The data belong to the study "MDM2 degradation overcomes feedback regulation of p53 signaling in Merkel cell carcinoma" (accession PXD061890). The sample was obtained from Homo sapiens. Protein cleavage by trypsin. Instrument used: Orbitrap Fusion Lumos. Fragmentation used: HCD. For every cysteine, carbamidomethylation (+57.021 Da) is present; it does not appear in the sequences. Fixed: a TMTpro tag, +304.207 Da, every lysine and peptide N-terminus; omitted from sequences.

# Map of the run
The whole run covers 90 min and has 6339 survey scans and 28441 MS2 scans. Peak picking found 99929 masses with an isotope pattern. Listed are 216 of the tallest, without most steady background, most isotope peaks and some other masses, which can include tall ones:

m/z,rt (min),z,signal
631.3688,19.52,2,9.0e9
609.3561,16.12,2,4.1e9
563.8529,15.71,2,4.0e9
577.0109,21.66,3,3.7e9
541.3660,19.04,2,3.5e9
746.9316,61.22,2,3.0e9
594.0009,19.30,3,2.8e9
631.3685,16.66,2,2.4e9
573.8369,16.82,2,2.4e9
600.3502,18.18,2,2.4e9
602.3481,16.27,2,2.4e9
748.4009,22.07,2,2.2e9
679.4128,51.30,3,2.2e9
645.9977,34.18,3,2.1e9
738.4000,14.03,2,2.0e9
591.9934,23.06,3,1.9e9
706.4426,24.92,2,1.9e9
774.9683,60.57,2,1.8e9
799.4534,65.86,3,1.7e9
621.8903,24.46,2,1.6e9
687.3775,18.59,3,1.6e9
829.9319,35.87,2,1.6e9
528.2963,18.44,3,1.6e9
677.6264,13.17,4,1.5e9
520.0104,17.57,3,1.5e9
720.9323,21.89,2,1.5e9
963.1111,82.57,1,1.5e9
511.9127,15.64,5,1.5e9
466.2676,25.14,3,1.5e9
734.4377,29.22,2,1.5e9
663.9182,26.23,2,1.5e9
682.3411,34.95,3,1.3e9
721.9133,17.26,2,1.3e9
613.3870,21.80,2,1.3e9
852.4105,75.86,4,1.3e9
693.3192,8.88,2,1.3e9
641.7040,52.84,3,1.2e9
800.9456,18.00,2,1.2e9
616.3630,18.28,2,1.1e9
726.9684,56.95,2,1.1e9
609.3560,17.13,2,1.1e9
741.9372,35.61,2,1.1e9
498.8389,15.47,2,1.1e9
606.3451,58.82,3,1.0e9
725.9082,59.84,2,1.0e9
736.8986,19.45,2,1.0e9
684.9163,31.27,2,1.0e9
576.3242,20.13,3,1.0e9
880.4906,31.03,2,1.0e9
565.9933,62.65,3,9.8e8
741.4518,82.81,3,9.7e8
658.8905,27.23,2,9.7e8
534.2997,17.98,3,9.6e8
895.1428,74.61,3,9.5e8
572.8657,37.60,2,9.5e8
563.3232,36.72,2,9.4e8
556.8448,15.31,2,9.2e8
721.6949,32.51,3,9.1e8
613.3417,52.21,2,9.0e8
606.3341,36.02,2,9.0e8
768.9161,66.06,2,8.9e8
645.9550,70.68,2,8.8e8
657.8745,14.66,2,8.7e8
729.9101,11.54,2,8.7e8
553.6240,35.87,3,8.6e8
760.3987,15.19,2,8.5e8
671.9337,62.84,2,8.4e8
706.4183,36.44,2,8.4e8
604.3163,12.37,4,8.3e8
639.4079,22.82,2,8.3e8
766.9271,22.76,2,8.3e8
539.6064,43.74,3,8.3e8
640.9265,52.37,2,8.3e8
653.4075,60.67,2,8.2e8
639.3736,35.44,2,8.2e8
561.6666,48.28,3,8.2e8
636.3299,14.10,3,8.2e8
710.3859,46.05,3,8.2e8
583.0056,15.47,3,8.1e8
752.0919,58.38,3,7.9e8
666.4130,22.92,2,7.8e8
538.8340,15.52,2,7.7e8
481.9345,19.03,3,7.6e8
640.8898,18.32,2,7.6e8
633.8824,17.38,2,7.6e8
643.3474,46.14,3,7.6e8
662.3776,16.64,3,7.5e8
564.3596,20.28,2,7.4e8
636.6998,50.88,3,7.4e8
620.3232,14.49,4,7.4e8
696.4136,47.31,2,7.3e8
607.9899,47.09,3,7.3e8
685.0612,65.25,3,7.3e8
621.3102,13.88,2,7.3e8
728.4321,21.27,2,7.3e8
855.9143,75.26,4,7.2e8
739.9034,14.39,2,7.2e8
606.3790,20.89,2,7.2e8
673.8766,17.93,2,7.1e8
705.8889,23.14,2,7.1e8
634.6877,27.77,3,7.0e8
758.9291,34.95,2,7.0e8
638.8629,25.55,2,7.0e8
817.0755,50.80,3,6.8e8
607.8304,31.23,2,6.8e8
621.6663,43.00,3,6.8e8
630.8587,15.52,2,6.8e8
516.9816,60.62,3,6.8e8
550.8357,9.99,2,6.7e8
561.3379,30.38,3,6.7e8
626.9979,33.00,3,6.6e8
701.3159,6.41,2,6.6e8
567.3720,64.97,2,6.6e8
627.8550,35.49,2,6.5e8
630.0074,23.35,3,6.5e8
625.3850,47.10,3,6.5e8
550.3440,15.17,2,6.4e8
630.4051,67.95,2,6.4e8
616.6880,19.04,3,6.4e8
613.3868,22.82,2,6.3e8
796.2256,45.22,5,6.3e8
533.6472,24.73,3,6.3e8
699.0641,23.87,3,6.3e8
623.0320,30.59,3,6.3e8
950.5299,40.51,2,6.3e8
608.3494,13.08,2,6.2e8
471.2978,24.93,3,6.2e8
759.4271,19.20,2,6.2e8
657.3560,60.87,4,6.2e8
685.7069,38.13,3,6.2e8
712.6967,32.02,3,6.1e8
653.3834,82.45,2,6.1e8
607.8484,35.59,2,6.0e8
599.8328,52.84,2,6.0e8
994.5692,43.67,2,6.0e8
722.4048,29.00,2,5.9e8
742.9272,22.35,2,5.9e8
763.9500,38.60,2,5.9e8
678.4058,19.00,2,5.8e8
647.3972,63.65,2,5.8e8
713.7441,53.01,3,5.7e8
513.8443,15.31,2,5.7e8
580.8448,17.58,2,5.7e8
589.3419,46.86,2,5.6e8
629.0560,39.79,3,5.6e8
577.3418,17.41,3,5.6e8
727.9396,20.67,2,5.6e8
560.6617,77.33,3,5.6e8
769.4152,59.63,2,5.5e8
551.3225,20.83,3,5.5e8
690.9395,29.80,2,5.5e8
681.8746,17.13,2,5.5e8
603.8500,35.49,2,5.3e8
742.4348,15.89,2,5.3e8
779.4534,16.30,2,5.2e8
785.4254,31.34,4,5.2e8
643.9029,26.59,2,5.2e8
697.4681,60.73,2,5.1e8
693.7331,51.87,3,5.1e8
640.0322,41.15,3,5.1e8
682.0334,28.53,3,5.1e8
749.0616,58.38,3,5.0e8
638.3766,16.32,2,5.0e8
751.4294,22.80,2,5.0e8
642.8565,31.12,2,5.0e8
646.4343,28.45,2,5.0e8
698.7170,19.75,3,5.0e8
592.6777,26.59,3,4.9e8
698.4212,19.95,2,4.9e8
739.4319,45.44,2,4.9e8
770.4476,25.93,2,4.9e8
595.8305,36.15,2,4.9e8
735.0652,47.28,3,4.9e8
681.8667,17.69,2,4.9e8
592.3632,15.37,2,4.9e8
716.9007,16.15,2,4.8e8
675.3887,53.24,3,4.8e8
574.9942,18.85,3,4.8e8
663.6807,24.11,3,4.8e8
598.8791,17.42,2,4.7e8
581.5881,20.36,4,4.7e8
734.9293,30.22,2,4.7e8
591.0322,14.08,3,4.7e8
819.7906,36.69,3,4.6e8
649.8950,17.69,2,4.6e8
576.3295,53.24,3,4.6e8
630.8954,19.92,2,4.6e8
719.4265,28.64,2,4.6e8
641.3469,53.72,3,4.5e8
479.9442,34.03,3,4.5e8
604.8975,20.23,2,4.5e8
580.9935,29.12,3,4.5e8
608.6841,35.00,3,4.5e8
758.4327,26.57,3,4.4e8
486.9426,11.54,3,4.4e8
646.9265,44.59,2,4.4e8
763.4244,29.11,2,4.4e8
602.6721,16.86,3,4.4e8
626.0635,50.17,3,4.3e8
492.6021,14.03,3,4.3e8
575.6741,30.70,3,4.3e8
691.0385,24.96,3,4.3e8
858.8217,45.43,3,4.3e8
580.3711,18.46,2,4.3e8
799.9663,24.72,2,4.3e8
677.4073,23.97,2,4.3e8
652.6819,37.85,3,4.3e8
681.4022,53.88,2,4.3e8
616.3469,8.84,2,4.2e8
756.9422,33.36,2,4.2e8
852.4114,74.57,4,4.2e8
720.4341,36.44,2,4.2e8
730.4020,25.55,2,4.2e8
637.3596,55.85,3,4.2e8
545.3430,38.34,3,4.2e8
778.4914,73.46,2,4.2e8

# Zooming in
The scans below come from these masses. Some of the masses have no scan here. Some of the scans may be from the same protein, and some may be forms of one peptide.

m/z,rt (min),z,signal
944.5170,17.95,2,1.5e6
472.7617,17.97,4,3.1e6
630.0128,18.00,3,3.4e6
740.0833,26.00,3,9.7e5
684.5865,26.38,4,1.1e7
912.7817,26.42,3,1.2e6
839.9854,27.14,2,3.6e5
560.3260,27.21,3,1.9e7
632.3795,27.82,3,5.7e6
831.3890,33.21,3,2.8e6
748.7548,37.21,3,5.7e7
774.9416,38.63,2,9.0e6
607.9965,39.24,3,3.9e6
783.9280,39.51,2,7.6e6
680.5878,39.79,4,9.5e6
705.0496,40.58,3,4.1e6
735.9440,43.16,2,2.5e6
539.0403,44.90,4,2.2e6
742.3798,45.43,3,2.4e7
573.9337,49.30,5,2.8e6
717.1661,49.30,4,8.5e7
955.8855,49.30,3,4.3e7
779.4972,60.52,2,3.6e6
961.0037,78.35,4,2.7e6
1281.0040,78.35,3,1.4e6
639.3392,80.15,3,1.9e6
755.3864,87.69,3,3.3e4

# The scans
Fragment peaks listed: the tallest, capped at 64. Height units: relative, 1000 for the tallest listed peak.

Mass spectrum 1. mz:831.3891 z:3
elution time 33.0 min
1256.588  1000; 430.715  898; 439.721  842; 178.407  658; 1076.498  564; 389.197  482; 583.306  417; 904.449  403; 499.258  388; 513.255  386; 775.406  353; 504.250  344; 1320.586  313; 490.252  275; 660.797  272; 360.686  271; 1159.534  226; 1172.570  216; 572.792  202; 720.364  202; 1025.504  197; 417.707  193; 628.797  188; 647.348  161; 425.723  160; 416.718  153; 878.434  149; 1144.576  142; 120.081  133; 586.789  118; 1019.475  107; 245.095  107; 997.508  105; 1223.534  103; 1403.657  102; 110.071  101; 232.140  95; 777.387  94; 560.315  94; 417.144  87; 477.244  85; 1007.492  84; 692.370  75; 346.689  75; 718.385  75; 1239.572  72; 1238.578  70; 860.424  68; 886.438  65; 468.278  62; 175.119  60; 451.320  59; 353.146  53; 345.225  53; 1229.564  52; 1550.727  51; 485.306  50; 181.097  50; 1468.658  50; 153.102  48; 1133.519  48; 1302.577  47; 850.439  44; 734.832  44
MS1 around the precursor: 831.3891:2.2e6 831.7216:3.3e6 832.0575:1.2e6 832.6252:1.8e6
Peptide call: YDHGTFFPM[Oxidation]GDEGASSQIGR
Probability: 99%
Source protein: Protein deacetylase HDAC6 (HDAC6, Q9UBN7)
Annotation:
1256.588: y_13-CH4SO
430.715: b_5-H2O++
439.721: b_5++
1076.498: y_11
389.197: b_4++
583.306: b_2
904.449: y_9
513.255: b_6++
775.406: y_8
504.250: b_6-H2O++
1320.586: y_13
660.797: y_13++
360.686: b_3++
1159.534: y_12-CH4SO
1172.570: b_7
720.364: b_3
1025.504: b_6
628.797: y_13-CH4SO++
647.348: y_6
878.434: b_5
1144.576: a_7
120.081: imm F
586.789: b_7++
1019.475: y_10
245.095: int. PM[Oxidation]
997.508: a_6
1223.534: y_12
1403.657: y_14-CH4SO
110.071: imm H
232.140: y_2
777.387: b_4
560.315: y_5
417.144: int. PM[Oxidation]GD
1007.492: b_6-H2O
692.370: a_3
718.385: y_7
860.424: b_5-H2O
886.438: y_9-H2O
468.278: b_1
175.119: y_1
345.225: y_3
1550.727: y_15-CH4SO
1302.577: y_13-H2O
850.439: a_5

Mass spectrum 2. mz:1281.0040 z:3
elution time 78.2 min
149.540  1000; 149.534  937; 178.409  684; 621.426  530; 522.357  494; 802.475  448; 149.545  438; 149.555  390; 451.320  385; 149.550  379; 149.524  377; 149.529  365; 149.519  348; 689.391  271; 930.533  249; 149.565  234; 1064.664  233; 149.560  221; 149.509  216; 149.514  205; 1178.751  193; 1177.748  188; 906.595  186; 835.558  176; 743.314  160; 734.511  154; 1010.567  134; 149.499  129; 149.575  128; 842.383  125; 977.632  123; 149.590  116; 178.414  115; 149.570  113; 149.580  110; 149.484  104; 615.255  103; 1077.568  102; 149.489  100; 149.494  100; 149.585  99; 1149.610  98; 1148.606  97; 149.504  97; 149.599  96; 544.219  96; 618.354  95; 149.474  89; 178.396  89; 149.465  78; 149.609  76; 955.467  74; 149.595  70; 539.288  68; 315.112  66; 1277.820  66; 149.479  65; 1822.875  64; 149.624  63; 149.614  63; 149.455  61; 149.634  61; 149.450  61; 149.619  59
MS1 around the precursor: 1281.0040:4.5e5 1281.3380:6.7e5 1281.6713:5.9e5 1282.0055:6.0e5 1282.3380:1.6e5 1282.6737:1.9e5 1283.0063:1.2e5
Peptide call: ANQAIQM[Oxidation]ACQSLGEPGCTQAQVLSAATIVAK
Probability: 99%
Source protein: Talin-1 (TLN1, Q9Y490)
Annotation:
621.426: y_3
522.357: y_2
802.475: b_5
451.320: y_1
689.391: b_4
930.533: b_6
1064.664: y_8
1178.751: y_9 isotope
1177.748: y_9
906.595: y_6
835.558: y_5
734.511: y_4
977.632: y_7
615.255: int. PGCTQA
1077.568: b_7
1149.610: b_8 isotope
1148.606: b_8
544.219: int. PGCTQ
618.354: b_3
315.112: int. PGC
1822.875: b_14

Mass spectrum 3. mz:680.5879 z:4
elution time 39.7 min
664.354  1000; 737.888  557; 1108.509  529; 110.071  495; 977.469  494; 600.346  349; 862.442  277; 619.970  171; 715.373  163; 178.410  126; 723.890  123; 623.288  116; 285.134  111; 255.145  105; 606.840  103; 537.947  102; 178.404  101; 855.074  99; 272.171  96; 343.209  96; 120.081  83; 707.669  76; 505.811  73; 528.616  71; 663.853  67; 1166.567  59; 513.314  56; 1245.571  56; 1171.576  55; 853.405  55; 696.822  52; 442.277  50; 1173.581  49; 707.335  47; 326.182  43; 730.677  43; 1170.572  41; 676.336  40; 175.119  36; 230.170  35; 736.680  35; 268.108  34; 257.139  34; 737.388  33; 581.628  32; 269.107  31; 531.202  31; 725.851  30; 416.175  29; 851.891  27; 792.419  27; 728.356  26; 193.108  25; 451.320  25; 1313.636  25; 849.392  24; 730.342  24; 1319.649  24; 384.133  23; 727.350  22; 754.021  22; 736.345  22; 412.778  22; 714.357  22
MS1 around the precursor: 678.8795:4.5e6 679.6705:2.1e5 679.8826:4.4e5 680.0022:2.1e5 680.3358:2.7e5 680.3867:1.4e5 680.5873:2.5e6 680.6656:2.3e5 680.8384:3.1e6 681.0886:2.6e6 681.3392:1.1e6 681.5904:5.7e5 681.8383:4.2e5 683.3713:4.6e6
Peptide call: SKGESDDFHMDFDSAVAPR
Probability: 99%
Source protein: DNA topoisomerase 2-alpha (TOP2A, P11388)
Annotation:
664.354: b_7++
737.888: b_8++
1108.509: y_10
110.071: imm H
977.469: y_9
600.346: y_6
862.442: y_8
619.970: b_11+++
715.373: y_7
623.288: y_11++
285.134: int. FH
255.145: y_2-NH3
606.840: b_6++
537.947: b_9+++
272.171: y_2
343.209: y_3
120.081: imm F
707.669: b_13+++ isotope
505.811: b_4++
513.314: y_5
1245.571: y_11
696.822: y_12++
442.277: y_4
707.335: b_13+++
326.182: y_3-NH3
676.336: prec-NH3++++
175.119: y_1
736.680: b_14+++ isotope
257.139: int. FH-CO
581.628: b_10+++
269.107: int. HM
531.202: int. DFHM
416.175: int. FHM
384.133: int. HMD
736.345: b_14+++
412.778: b_2++

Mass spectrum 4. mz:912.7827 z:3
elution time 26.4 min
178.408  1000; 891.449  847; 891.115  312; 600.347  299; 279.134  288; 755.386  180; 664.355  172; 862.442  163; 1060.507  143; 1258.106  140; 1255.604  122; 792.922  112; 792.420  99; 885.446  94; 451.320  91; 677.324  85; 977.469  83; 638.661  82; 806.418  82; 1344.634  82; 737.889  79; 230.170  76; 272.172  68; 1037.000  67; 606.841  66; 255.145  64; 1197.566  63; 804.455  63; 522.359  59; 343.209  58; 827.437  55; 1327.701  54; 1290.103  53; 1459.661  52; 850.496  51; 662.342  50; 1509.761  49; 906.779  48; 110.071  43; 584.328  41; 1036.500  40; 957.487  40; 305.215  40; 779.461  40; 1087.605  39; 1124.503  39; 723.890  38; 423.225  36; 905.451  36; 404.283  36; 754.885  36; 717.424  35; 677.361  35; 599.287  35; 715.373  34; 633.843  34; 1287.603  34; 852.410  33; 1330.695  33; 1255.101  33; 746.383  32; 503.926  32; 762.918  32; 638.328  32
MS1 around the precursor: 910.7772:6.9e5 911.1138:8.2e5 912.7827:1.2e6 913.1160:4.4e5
Peptide call: SKGESDDFHM[Oxidation]DFDSAVAPR isolated at M+1
Probability: 99%
Source protein: DNA topoisomerase 2-alpha (TOP2A, P11388)
Annotation:
891.449: prec-CH4SO+++ isotope
891.115: prec-CH4SO+++
600.347: y_6
664.355: b_7++
862.442: y_8
1060.507: y_10-CH4SO
977.469: y_9
806.418: b_9++
1344.634: y_12-CH4SO
737.889: b_8++
272.172: y_2
606.841: b_6++
255.145: y_2-NH3
1197.566: y_11-CH4SO
343.209: y_3
1327.701: b_7
1459.661: y_13-CH4SO
906.779: prec-NH3+++
110.071: imm H
305.215: cleaved tag
1124.503: y_10
715.373: y_7

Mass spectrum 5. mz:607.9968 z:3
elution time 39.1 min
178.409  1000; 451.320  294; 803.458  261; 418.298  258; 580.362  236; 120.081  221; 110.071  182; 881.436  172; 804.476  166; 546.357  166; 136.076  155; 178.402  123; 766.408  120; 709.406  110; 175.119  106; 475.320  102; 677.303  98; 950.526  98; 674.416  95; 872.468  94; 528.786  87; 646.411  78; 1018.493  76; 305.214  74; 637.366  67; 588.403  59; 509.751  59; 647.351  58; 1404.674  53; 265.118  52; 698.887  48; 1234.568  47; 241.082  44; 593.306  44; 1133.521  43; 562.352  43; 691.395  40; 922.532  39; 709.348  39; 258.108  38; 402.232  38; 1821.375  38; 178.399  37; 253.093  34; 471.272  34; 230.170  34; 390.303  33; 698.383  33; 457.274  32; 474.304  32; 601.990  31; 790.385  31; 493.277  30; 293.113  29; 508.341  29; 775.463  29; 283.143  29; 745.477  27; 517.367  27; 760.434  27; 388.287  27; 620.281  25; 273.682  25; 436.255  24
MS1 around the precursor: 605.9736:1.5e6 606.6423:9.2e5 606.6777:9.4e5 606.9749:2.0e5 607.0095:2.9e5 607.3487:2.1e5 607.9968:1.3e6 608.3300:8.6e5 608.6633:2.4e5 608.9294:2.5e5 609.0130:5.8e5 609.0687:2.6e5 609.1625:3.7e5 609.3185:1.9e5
Peptide call: IGITN[Deamidated]HDEYSLVR
Probability: 99%
Source protein: Talin-1 (TLN1, Q9Y490)
Annotation:
418.298: b_1
110.071: imm H
881.436: y_7
804.476: b_5
136.076: imm Y
766.408: y_6
175.119: y_1
475.320: b_2
528.786: b_7++
1018.493: y_8
305.214: cleaved tag
637.366: y_5
588.403: b_3
509.751: y_8++
1404.674: y_12
1234.568: y_10
593.306: b_8++
1133.521: y_9
709.348: b_10-H2O++
471.272: b_6++
390.303: a_1
457.274: y_4-NH3
474.304: y_4
601.990: prec-H2O+++

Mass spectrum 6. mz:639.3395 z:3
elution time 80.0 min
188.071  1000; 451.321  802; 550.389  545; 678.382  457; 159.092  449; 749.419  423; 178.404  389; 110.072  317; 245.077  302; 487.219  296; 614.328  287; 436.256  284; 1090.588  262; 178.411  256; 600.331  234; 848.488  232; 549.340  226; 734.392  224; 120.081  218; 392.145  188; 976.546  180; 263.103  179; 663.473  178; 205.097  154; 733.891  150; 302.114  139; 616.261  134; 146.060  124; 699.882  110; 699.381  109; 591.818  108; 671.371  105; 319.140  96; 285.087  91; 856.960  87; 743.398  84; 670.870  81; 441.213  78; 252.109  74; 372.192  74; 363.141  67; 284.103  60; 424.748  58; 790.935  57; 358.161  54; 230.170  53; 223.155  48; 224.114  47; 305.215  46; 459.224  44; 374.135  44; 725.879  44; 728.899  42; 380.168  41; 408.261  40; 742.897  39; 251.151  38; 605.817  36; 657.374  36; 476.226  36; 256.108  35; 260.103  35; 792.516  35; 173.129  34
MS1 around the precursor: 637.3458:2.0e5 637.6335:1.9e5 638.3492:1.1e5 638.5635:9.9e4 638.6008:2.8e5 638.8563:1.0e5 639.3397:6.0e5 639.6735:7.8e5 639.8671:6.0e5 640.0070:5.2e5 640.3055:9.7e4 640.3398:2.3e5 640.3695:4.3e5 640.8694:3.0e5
Peptide call: MIEAVQNHIGSLNW
Probability: 99%
Source protein: Thioredoxin reductase 1, cytoplasmic (TXNRD1, Q16881)
Annotation:
678.382: b_3
159.092: imm W
749.419: b_4
110.072: imm H
614.328: b_8++
436.256: b_1
1090.588: b_7
848.488: b_5
549.340: b_2
734.392: b_11-H2O++ isotope
976.546: b_6
205.097: y_1
733.891: b_11-H2O++
302.114: y_2-NH3
699.882: b_10++ isotope
699.381: b_10++
671.371: b_9++ isotope
319.140: y_2
670.870: b_9++
305.215: cleaved tag
380.168: int. QNH
408.261: a_1
742.897: b_11++
605.817: b_8-NH3++

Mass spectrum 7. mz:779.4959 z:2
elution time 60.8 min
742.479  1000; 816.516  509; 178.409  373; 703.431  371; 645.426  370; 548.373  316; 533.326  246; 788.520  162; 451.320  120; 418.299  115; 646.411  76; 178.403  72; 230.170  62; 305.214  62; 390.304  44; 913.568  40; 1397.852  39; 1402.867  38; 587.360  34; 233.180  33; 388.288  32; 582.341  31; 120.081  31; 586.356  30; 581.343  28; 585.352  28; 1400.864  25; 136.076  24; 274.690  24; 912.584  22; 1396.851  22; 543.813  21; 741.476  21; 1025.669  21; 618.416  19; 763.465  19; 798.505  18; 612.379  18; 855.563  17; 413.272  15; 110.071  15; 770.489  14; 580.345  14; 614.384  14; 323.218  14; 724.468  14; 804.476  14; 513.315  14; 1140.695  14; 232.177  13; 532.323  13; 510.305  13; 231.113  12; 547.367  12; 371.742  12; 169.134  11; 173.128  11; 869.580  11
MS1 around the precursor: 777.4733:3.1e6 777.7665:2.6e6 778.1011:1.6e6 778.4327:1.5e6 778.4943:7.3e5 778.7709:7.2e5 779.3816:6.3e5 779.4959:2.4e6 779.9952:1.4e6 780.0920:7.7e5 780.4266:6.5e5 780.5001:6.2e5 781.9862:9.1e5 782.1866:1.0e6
Peptide call: IDIGLPPPK
Probability: 99%
Source protein: Large ribosomal subunit protein mL38 (MRPL38, Q96DV4)
Annotation:
742.479: y_4
816.516: b_5
703.431: b_4
645.426: y_3
548.373: y_2
533.326: b_2
788.520: a_5
451.320: y_1
418.299: b_1
646.411: b_3
305.214: cleaved tag
390.304: a_1
913.568: b_6
912.584: y_6
1025.669: y_7
618.416: a_3
798.505: b_5-H2O
855.563: y_5
770.489: prec-H2O++
724.468: y_4-H2O
1140.695: y_8
371.742: y_4++

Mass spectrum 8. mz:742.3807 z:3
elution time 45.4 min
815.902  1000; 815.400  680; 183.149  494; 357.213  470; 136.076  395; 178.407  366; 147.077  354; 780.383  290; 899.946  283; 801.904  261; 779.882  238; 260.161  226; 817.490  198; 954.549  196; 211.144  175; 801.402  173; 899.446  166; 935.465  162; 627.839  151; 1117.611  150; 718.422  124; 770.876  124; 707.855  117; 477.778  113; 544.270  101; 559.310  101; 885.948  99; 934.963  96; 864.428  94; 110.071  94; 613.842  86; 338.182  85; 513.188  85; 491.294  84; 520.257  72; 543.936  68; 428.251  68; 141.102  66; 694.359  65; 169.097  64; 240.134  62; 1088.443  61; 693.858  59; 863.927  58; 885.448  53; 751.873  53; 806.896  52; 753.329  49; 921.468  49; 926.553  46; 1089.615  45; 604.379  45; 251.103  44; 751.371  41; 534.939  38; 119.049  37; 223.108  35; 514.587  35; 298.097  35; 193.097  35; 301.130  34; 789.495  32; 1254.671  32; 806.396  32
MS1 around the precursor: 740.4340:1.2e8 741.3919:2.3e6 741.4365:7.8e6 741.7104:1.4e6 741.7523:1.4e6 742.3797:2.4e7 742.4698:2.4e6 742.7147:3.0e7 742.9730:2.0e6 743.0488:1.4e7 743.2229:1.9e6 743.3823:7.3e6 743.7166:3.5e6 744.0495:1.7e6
Peptide call: WLNVHYHCSGAPAAPLQ
Probability: 99%
Source protein: Calcium/calmodulin-dependent protein kinase type II subunit gamma (CAMK2G, Q13555)
Annotation:
815.902: b_11++ isotope
815.400: b_11++
183.149: int. PL-CO
357.213: y_3
136.076: imm Y
147.077: y_1
780.383: b_10++ isotope
899.946: b_13++ isotope
779.882: b_10++
260.161: y_2
817.490: b_4
954.549: b_5
211.144: int. PL
899.446: b_13++
935.465: b_14++ isotope
627.839: b_7++
1117.611: b_6
718.422: b_3
770.876: b_10-H2O++
707.855: b_8++
477.778: b_5++
559.310: b_6++
934.963: b_14++
864.428: b_12++ isotope
110.071: imm H
491.294: b_1
428.251: y_4
141.102: int. AP-CO
169.097: int. AP
240.134: int. APA
863.927: b_12++
751.873: b_9++ isotope
806.896: b_11-H2O++ isotope
926.553: a_5
1089.615: a_6
604.379: b_2
751.371: b_9++
298.097: int. HC
301.130: int. HY
789.495: a_4
1254.671: b_7
806.396: b_11-H2O++

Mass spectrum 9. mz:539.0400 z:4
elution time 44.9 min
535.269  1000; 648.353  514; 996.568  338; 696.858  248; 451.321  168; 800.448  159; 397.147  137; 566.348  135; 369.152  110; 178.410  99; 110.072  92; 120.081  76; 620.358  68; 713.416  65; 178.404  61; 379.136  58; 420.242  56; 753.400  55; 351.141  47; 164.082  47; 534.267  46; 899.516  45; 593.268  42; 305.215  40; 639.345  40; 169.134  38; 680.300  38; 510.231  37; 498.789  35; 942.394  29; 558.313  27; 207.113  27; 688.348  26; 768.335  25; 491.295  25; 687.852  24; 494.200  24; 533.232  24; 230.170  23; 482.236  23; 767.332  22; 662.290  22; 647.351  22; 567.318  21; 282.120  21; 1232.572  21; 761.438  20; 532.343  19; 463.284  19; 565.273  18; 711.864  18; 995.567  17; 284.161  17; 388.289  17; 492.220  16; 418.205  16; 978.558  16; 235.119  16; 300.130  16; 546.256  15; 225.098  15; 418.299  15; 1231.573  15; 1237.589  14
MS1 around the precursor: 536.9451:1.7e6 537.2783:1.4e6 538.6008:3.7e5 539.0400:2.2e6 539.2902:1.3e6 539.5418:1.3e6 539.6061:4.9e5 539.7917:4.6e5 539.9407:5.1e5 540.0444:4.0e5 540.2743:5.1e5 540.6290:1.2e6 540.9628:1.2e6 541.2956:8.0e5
Peptide call: DDILN[Deamidated]GSHPVSFDK
Probability: 98%
Source protein: Talin-1 (TLN1, Q9Y490)
Annotation:
535.269: b_2
648.353: b_3
996.568: y_6
696.858: y_10++
451.321: y_1
800.448: y_4
397.147: int. N[Deamidated]GSH
566.348: y_2
110.072: imm H
120.081: imm F
620.358: a_3
713.416: y_3
420.242: b_1
753.400: y_11++
899.516: y_5
305.215: cleaved tag
639.345: y_9++
498.789: y_6++
558.313: y_7-H2O++
688.348: y_10-NH3++
687.852: y_10-H2O++
567.318: y_7++
282.120: int. GSH
761.438: b_4
711.864: b_11-H2O++
284.161: int. PVS
978.558: y_6-H2O
235.119: int. HP
546.256: int. PVSFD
225.098: int. SH

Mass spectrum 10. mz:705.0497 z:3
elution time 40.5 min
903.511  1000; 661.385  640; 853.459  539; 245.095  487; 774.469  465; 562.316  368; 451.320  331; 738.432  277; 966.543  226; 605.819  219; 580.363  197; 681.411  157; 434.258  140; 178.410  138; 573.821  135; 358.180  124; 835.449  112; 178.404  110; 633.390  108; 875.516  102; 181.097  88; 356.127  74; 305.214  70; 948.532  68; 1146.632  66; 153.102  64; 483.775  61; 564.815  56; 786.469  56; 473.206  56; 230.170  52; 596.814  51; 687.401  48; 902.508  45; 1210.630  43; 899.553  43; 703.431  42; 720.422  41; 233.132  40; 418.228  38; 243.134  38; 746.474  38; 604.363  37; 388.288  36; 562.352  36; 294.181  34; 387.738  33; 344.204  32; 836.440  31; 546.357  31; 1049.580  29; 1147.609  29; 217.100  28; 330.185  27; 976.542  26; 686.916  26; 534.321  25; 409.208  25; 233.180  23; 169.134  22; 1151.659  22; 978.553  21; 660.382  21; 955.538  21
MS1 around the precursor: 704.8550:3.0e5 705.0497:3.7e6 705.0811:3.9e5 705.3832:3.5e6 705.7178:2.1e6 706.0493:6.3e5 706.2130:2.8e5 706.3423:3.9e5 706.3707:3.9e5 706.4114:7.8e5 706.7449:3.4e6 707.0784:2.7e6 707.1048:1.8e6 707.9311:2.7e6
Peptide call: EQVLEPM[Oxidation]LN[Deamidated]GTEK
Probability: 90%
Other contenders: EQVLEP[Oxidation]MLN[Deamidated]GTEK - 10%
The fragments leave the site open.
Source protein: DNA topoisomerase 2-alpha (TOP2A, P11388)
Annotation (first sequence):
903.511: b_5
661.385: b_3
853.459: y_5
245.095: int. PM[Oxidation]
774.469: b_4
562.316: b_2
451.320: y_1
738.432: y_4
966.543: y_6
605.819: y_8++
580.363: y_2
681.411: y_3
434.258: b_1
573.821: y_8-CH4SO++
358.180: int. PM[Oxidation]L
835.449: y_5-H2O
633.390: a_3
875.516: a_5
305.214: cleaved tag
948.532: y_6-H2O
1146.632: y_8-CH4SO
483.775: y_6++
473.206: int. PM[Oxidation]LN[Deamidated]
596.814: y_8-H2O++
1210.630: y_8
720.422: y_4-H2O
418.228: y_5-H2O++
243.134: int. LE
746.474: a_4
562.352: y_2-H2O
836.440: y_5-NH3
1049.580: y_7-CH4SO
1147.609: b_7
217.100: int. PM[Oxidation]-CO
534.321: a_2

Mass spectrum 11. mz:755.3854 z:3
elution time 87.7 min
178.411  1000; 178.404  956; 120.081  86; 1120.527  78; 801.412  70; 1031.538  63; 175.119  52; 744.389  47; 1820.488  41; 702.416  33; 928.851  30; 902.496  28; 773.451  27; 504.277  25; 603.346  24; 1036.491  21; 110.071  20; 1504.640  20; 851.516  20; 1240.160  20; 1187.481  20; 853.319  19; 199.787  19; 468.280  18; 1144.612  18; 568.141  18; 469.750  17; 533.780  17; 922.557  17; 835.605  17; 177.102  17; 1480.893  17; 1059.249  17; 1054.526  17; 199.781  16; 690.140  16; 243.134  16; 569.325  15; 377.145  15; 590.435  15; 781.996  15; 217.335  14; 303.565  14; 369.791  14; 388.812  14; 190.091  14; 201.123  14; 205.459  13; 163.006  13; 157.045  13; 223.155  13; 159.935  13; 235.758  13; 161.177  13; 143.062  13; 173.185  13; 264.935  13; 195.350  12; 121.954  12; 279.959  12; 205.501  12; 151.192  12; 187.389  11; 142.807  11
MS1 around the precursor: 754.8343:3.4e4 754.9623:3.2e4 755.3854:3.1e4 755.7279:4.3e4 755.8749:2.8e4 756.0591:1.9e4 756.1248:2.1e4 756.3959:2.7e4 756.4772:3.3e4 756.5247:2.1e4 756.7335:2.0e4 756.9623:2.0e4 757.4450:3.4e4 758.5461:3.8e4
Peptide call: YFEGFGDIEEAVVITDR
Probability: 99%
Source protein: RNA-binding protein 38 (RBM38, Q9H0Z9)
Annotation:
120.081: imm F
1120.527: b_7
801.412: b_4
1031.538: y_9
175.119: y_1
744.389: b_3
702.416: y_6
902.496: y_8
773.451: y_7
504.277: y_4
603.346: y_5
468.280: b_1
1144.612: y_10

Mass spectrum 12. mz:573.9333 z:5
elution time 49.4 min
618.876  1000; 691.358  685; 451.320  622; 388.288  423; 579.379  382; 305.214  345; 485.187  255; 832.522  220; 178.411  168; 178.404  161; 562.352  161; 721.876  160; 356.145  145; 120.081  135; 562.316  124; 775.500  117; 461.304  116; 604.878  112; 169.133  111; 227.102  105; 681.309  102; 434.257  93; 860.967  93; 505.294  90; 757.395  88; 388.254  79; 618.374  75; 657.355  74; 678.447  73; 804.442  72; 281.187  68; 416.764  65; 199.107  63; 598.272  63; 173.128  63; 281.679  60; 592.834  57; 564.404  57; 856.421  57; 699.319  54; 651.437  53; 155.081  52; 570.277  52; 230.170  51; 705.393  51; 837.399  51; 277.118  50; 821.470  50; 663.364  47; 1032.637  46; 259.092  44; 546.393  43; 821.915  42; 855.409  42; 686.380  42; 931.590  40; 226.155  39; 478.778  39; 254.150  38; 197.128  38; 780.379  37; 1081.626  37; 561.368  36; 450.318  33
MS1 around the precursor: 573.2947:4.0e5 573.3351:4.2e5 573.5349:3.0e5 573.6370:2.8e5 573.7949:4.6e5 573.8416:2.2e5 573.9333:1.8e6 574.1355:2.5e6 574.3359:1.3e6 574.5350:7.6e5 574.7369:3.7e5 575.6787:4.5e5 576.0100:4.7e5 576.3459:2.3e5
Peptide call: EAGELKPEEEITVGPVQK
Probability: 99%
Source protein: Coatomer subunit beta (COPB1, P53618)
Annotation:
618.876: b_6++
691.358: b_4
451.320: y_1
579.379: y_2
305.214: cleaved tag
485.187: int. PEEE
832.522: y_5
562.352: y_2-NH3
356.145: int. PEE
562.316: b_3
775.500: y_4
169.133: int. PV-CO
227.102: int. PE
434.257: b_1
860.967: b_10++
505.294: b_2
388.254: y_4++
678.447: y_3
804.442: b_5
416.764: y_5++
199.107: int. PE-CO
598.272: int. PEEEI
281.679: y_2-NH3++
699.319: int. PEEEIT
155.081: int. GP
663.364: a_4
1032.637: y_7
259.092: int. EE
546.393: int. LK
931.590: y_6
254.150: int. VGP
197.128: int. PV
561.368: y_2-H2O

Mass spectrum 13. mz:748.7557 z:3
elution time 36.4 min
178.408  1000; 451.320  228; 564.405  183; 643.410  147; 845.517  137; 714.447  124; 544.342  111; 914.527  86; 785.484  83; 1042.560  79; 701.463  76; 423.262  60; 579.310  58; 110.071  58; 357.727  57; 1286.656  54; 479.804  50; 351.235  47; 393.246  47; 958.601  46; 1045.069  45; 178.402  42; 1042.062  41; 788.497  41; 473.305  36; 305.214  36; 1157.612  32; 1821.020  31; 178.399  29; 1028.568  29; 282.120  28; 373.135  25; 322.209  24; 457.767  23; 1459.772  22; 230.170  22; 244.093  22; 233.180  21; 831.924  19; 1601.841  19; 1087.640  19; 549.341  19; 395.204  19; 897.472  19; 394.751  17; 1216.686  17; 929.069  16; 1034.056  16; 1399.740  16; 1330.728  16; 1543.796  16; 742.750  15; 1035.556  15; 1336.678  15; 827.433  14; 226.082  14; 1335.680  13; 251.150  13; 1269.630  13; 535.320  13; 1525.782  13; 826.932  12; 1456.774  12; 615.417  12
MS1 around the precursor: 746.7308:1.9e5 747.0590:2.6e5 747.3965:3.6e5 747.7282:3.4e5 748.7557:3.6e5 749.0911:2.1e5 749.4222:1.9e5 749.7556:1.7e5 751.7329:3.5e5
Peptide call: PAAVAAENEEIGSHIK
Probability: 99%
Source protein: Talin-1 (TLN1, Q9Y490)
Annotation:
451.320: y_1
564.405: y_2
643.410: b_4
845.517: y_5
714.447: b_5
544.342: b_3
914.527: b_7
785.484: b_6
701.463: y_3
423.262: y_5++
110.071: imm H
1286.656: b_10
479.804: y_6++
351.235: y_3++
958.601: y_6
788.497: y_4
473.305: b_2
305.214: cleaved tag
1157.612: b_9
1028.568: b_8
282.120: int. GSH
373.135: int. ENE
1459.772: y_10
244.093: int. EN
831.924: b_14-H2O++
1601.841: y_12
1087.640: y_7
395.204: int. IGSH
897.472: b_15++
394.751: y_4++
1216.686: y_8
1399.740: b_11
1330.728: y_9
1543.796: b_13
742.750: prec-H2O+++
226.082: int. EN-H2O
251.150: int. HI
1269.630: b_10-NH3
535.320: y_7-H2O++
1525.782: b_13-H2O
615.417: a_4

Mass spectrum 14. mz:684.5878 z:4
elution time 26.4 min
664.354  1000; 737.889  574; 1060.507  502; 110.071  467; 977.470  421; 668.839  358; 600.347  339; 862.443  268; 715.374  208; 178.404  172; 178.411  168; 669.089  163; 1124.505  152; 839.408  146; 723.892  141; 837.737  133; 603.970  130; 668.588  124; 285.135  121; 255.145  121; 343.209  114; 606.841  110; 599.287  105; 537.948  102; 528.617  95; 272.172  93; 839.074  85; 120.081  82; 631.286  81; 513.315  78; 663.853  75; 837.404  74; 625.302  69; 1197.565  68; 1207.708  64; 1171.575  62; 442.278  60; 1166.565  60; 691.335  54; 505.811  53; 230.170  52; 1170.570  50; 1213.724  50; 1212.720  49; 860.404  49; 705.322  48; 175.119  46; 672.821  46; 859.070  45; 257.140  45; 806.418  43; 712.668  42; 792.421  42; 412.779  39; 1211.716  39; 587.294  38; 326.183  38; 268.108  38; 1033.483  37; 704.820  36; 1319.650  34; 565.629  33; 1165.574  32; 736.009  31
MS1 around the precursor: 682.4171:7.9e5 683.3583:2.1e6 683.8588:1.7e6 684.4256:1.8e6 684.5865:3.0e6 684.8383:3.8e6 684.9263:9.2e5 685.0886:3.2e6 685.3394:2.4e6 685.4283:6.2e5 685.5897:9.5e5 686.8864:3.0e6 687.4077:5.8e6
Compared with scan 3, the neutral mass is about 16.00 Da heavier. The peaks in common include scan 3's y_2, y_3, y_4, y_5, y_6, y_7, y_8 and y_9. Shifted by that mass, divided by the ion's charge: scan 3's b_11+++ to 625.302, b_13+++ to 712.668, y_10 to 1124.505, y_11++ to 631.286, y_12++ to 704.820.
Peptide call: SKGESDDFHM[Oxidation]DFDSAVAPR
Probability: 99%
Source protein: DNA topoisomerase 2-alpha (TOP2A, P11388)
Annotation:
664.354: b_7++
737.889: b_8++
1060.507: y_10-CH4SO
110.071: imm H
977.470: y_9
668.839: prec-CH4SO++++ isotope
600.347: y_6
862.443: y_8
715.374: y_7
669.089: prec-CH4SO++++ 2nd isotope
1124.505: y_10
668.588: prec-CH4SO++++
285.135: int. FH
255.145: y_2-NH3
343.209: y_3
606.841: b_6++
599.287: y_11-CH4SO++
537.948: b_9+++
272.172: y_2
120.081: imm F
631.286: y_11++
513.315: y_5
625.302: b_11+++
1197.565: y_11-CH4SO
442.278: y_4
505.811: b_4++
705.322: y_12++ isotope
175.119: y_1
672.821: y_12-CH4SO++
257.140: int. FH-CO
806.418: b_9++
712.668: b_13+++
412.779: b_2++
326.183: y_3-NH3
704.820: y_12++

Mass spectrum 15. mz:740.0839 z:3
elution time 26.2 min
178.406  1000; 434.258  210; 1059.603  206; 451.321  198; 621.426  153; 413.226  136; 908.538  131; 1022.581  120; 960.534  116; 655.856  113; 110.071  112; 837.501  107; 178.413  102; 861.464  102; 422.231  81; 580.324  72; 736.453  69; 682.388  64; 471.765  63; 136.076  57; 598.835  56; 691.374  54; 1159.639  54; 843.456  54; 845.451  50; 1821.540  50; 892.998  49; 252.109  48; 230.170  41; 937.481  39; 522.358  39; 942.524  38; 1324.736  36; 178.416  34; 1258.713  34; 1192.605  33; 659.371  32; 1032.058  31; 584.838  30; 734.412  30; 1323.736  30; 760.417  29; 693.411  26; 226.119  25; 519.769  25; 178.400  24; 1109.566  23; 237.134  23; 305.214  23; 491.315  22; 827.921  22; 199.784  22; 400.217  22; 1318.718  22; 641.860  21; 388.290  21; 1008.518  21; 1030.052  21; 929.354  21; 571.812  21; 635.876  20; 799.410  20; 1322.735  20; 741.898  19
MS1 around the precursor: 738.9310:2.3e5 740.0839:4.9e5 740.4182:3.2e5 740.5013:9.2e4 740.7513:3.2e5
Peptide call: EPQTTVVHNATDGIK
Probability: 99%
Source protein: Calcium/calmodulin-dependent protein kinase type II subunit gamma (CAMK2G, Q13555)
Annotation:
434.258: b_1
1059.603: b_7
451.321: y_1
621.426: y_3
908.538: y_6
1022.581: y_7
960.534: b_6
655.856: b_9++
110.071: imm H
837.501: y_5
861.464: b_5
580.324: y_8++
736.453: y_4
598.835: b_8++
691.374: b_10++
1159.639: y_8
843.456: b_5-H2O
892.998: y_14++
252.109: int. HN
942.524: b_6-H2O
1258.713: y_9
659.371: b_3
734.412: prec-NH3+++
760.417: b_4
226.119: int. PQ
237.134: int. VH
305.214: cleaved tag
827.921: b_13++
571.812: y_8-NH3++
799.410: b_12++
741.898: b_11++

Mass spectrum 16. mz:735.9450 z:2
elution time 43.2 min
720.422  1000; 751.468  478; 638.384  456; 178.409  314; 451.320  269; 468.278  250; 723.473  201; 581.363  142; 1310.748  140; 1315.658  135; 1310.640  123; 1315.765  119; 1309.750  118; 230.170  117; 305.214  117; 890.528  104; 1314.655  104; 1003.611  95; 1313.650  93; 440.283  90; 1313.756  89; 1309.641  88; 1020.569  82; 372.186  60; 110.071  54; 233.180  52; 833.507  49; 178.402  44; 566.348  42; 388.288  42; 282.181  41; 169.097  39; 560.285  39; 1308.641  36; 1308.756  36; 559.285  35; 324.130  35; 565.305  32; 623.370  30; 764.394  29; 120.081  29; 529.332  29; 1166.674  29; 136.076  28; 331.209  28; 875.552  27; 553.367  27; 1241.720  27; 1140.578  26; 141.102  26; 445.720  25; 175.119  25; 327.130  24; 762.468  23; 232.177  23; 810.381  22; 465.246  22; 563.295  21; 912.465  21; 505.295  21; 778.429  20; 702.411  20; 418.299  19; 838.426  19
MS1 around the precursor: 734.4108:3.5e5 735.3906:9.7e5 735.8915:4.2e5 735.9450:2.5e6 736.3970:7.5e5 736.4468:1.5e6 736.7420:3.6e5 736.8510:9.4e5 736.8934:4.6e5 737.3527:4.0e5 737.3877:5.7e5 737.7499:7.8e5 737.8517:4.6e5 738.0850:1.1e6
Peptide call: YLGIPGDK
Probability: 99%
Source protein: Thioredoxin reductase 1, cytoplasmic (TXNRD1, Q16881)
Annotation:
720.422: y_4
751.468: b_4
638.384: b_3
451.320: y_1
468.278: b_1
723.473: a_4
581.363: b_2
305.214: cleaved tag
890.528: y_6
1003.611: y_7
440.283: a_1
1020.569: b_7
833.507: y_5
566.348: y_2
623.370: y_3
136.076: imm Y
553.367: a_2
702.411: y_4-H2O

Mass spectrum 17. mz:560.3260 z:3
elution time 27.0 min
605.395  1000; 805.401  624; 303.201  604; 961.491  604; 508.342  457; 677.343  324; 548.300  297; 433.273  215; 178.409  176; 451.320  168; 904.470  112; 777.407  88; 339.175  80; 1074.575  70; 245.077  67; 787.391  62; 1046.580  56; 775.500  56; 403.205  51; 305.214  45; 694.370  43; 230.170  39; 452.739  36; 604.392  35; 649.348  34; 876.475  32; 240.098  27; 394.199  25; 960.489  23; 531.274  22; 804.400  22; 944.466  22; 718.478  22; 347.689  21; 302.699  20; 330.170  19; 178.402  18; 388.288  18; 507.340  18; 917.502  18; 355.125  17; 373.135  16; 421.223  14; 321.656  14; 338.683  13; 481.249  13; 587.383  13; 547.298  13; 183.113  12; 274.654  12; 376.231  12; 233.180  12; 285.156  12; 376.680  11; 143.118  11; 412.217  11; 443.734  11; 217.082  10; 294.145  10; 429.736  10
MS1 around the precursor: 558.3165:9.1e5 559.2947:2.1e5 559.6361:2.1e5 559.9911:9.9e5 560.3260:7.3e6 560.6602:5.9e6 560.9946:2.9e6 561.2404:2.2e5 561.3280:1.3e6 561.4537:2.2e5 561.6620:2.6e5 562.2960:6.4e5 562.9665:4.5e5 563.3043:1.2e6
Peptide call: QDEQVGLPGK
Probability: 99%
Source protein: DNA topoisomerase 2-alpha (TOP2A, P11388)
Annotation:
605.395: y_3
805.401: b_4
303.201: y_3++
961.491: b_6
508.342: y_2
677.343: b_3
548.300: b_2
433.273: b_1
451.320: y_1
904.470: b_5
777.407: a_4
1074.575: b_7
245.077: int. DE
787.391: b_4-H2O
1046.580: a_7
775.500: y_5
305.214: cleaved tag
649.348: a_3
876.475: a_5
531.274: b_2-NH3
944.466: b_6-NH3
718.478: y_4
355.125: int. DEQ-H2O
373.135: int. DEQ
587.383: y_3-H2O
285.156: int. QVG
217.082: int. DE-CO

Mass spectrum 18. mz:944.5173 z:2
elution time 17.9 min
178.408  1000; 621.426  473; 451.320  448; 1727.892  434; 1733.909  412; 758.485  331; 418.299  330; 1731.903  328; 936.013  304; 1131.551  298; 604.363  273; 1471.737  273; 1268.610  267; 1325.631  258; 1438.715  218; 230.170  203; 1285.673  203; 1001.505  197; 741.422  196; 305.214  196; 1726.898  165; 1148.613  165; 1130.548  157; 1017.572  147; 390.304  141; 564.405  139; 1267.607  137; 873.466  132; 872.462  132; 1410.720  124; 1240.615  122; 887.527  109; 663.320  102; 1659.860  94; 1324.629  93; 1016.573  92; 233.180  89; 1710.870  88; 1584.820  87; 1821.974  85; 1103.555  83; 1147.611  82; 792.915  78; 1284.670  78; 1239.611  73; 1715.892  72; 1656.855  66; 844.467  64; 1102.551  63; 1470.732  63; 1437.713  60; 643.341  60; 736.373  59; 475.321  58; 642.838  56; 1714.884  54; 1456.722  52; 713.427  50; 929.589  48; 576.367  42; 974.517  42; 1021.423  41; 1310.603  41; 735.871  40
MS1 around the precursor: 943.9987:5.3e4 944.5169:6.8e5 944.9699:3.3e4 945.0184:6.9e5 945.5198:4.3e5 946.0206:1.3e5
Peptide call: IGEHMEEHGIK
Probability: 99%
Source protein: Thioredoxin reductase 1, cytoplasmic (TXNRD1, Q16881)
Annotation:
621.426: y_3
451.320: y_1
758.485: y_4
418.299: b_1
604.363: b_3
1001.505: b_6
741.422: b_4
305.214: cleaved tag
1130.548: b_7
390.304: a_1
564.405: y_2
1267.607: b_8
873.466: b_5 isotope
872.462: b_5
887.527: y_5
1324.629: b_9
1016.573: y_6
1103.555: a_7 isotope
1147.611: y_7
1284.670: y_8
1239.611: a_8
844.467: a_5
1102.551: a_7
1470.732: y_10
1437.713: b_10
643.341: y_8++ isotope
736.373: y_10++ isotope
475.321: b_2
642.838: y_8++
713.427: a_4
576.367: a_3
735.871: y_10++

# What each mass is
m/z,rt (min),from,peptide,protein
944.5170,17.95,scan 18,IGEHMEEHGIK,TXNRD1
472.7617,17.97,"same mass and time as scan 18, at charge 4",IGEHMEEHGIK,TXNRD1
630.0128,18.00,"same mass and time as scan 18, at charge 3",IGEHMEEHGIK,TXNRD1
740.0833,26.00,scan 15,EPQTTVVHNATDGIK,CAMK2G
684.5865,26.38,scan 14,SKGESDDFHM[Oxidation]DFDSAVAPR,TOP2A
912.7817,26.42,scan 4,SKGESDDFHM[Oxidation]DFDSAVAPR isolated at M+1,TOP2A
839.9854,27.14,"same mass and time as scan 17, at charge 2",QDEQVGLPGK,TOP2A
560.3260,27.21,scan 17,QDEQVGLPGK,TOP2A
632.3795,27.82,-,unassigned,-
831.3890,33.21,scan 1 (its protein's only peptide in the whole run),YDHGTFFPM[Oxidation]GDEGASSQIGR,HDAC6 (rests on one peptide)
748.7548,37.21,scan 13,PAAVAAENEEIGSHIK,TLN1
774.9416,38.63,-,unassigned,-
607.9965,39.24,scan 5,IGITN[Deamidated]HDEYSLVR,TLN1
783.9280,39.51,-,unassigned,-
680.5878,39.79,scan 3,SKGESDDFHMDFDSAVAPR,TOP2A
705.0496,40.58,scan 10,EQVLEPM[Oxidation]LN[Deamidated]GTEK (site uncertain),TOP2A
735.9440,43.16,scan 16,YLGIPGDK,TXNRD1
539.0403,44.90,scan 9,DDILN[Deamidated]GSHPVSFDK,TLN1
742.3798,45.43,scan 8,WLNVHYHCSGAPAAPLQ,CAMK2G
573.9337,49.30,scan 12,EAGELKPEEEITVGPVQK,COPB1
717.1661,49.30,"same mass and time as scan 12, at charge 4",EAGELKPEEEITVGPVQK,COPB1
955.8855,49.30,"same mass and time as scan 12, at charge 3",EAGELKPEEEITVGPVQK,COPB1
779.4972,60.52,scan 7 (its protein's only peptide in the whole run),IDIGLPPPK,MRPL38 (rests on one peptide)
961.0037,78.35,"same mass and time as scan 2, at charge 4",ANQAIQM[Oxidation]ACQSLGEPGCTQAQVLSAATIVAK,TLN1
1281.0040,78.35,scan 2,ANQAIQM[Oxidation]ACQSLGEPGCTQAQVLSAATIVAK,TLN1
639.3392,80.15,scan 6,MIEAVQNHIGSLNW,TXNRD1
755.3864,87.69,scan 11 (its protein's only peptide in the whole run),YFEGFGDIEEAVVITDR,RBM38 (rests on one peptide)

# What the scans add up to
- Scans 2, 5, 9 and 13: 4 peptides of Talin-1 (TLN1, Q9Y490). These scans cover residues 119-131, 221-234, 1470-1500 and 1902-1917 of its 2541 residues.
- Scans 3, 4, 10, 14 and 17: 3 peptides of DNA topoisomerase 2-alpha (TOP2A, P11388). These scans cover residues 937-949, 1187-1196 and 1491-1509 of its 1531 residues.
- Scans 6, 16 and 18: 3 peptides of Thioredoxin reductase 1, cytoplasmic (TXNRD1, Q16881). These scans cover residues 251-264, 317-324 and 386-396 of its 649 residues.
- Scans 8 and 15: 2 peptides of Calcium/calmodulin-dependent protein kinase type II subunit gamma (CAMK2G, Q13555). These scans cover residues 365-379 and 542-558 of its 558 residues.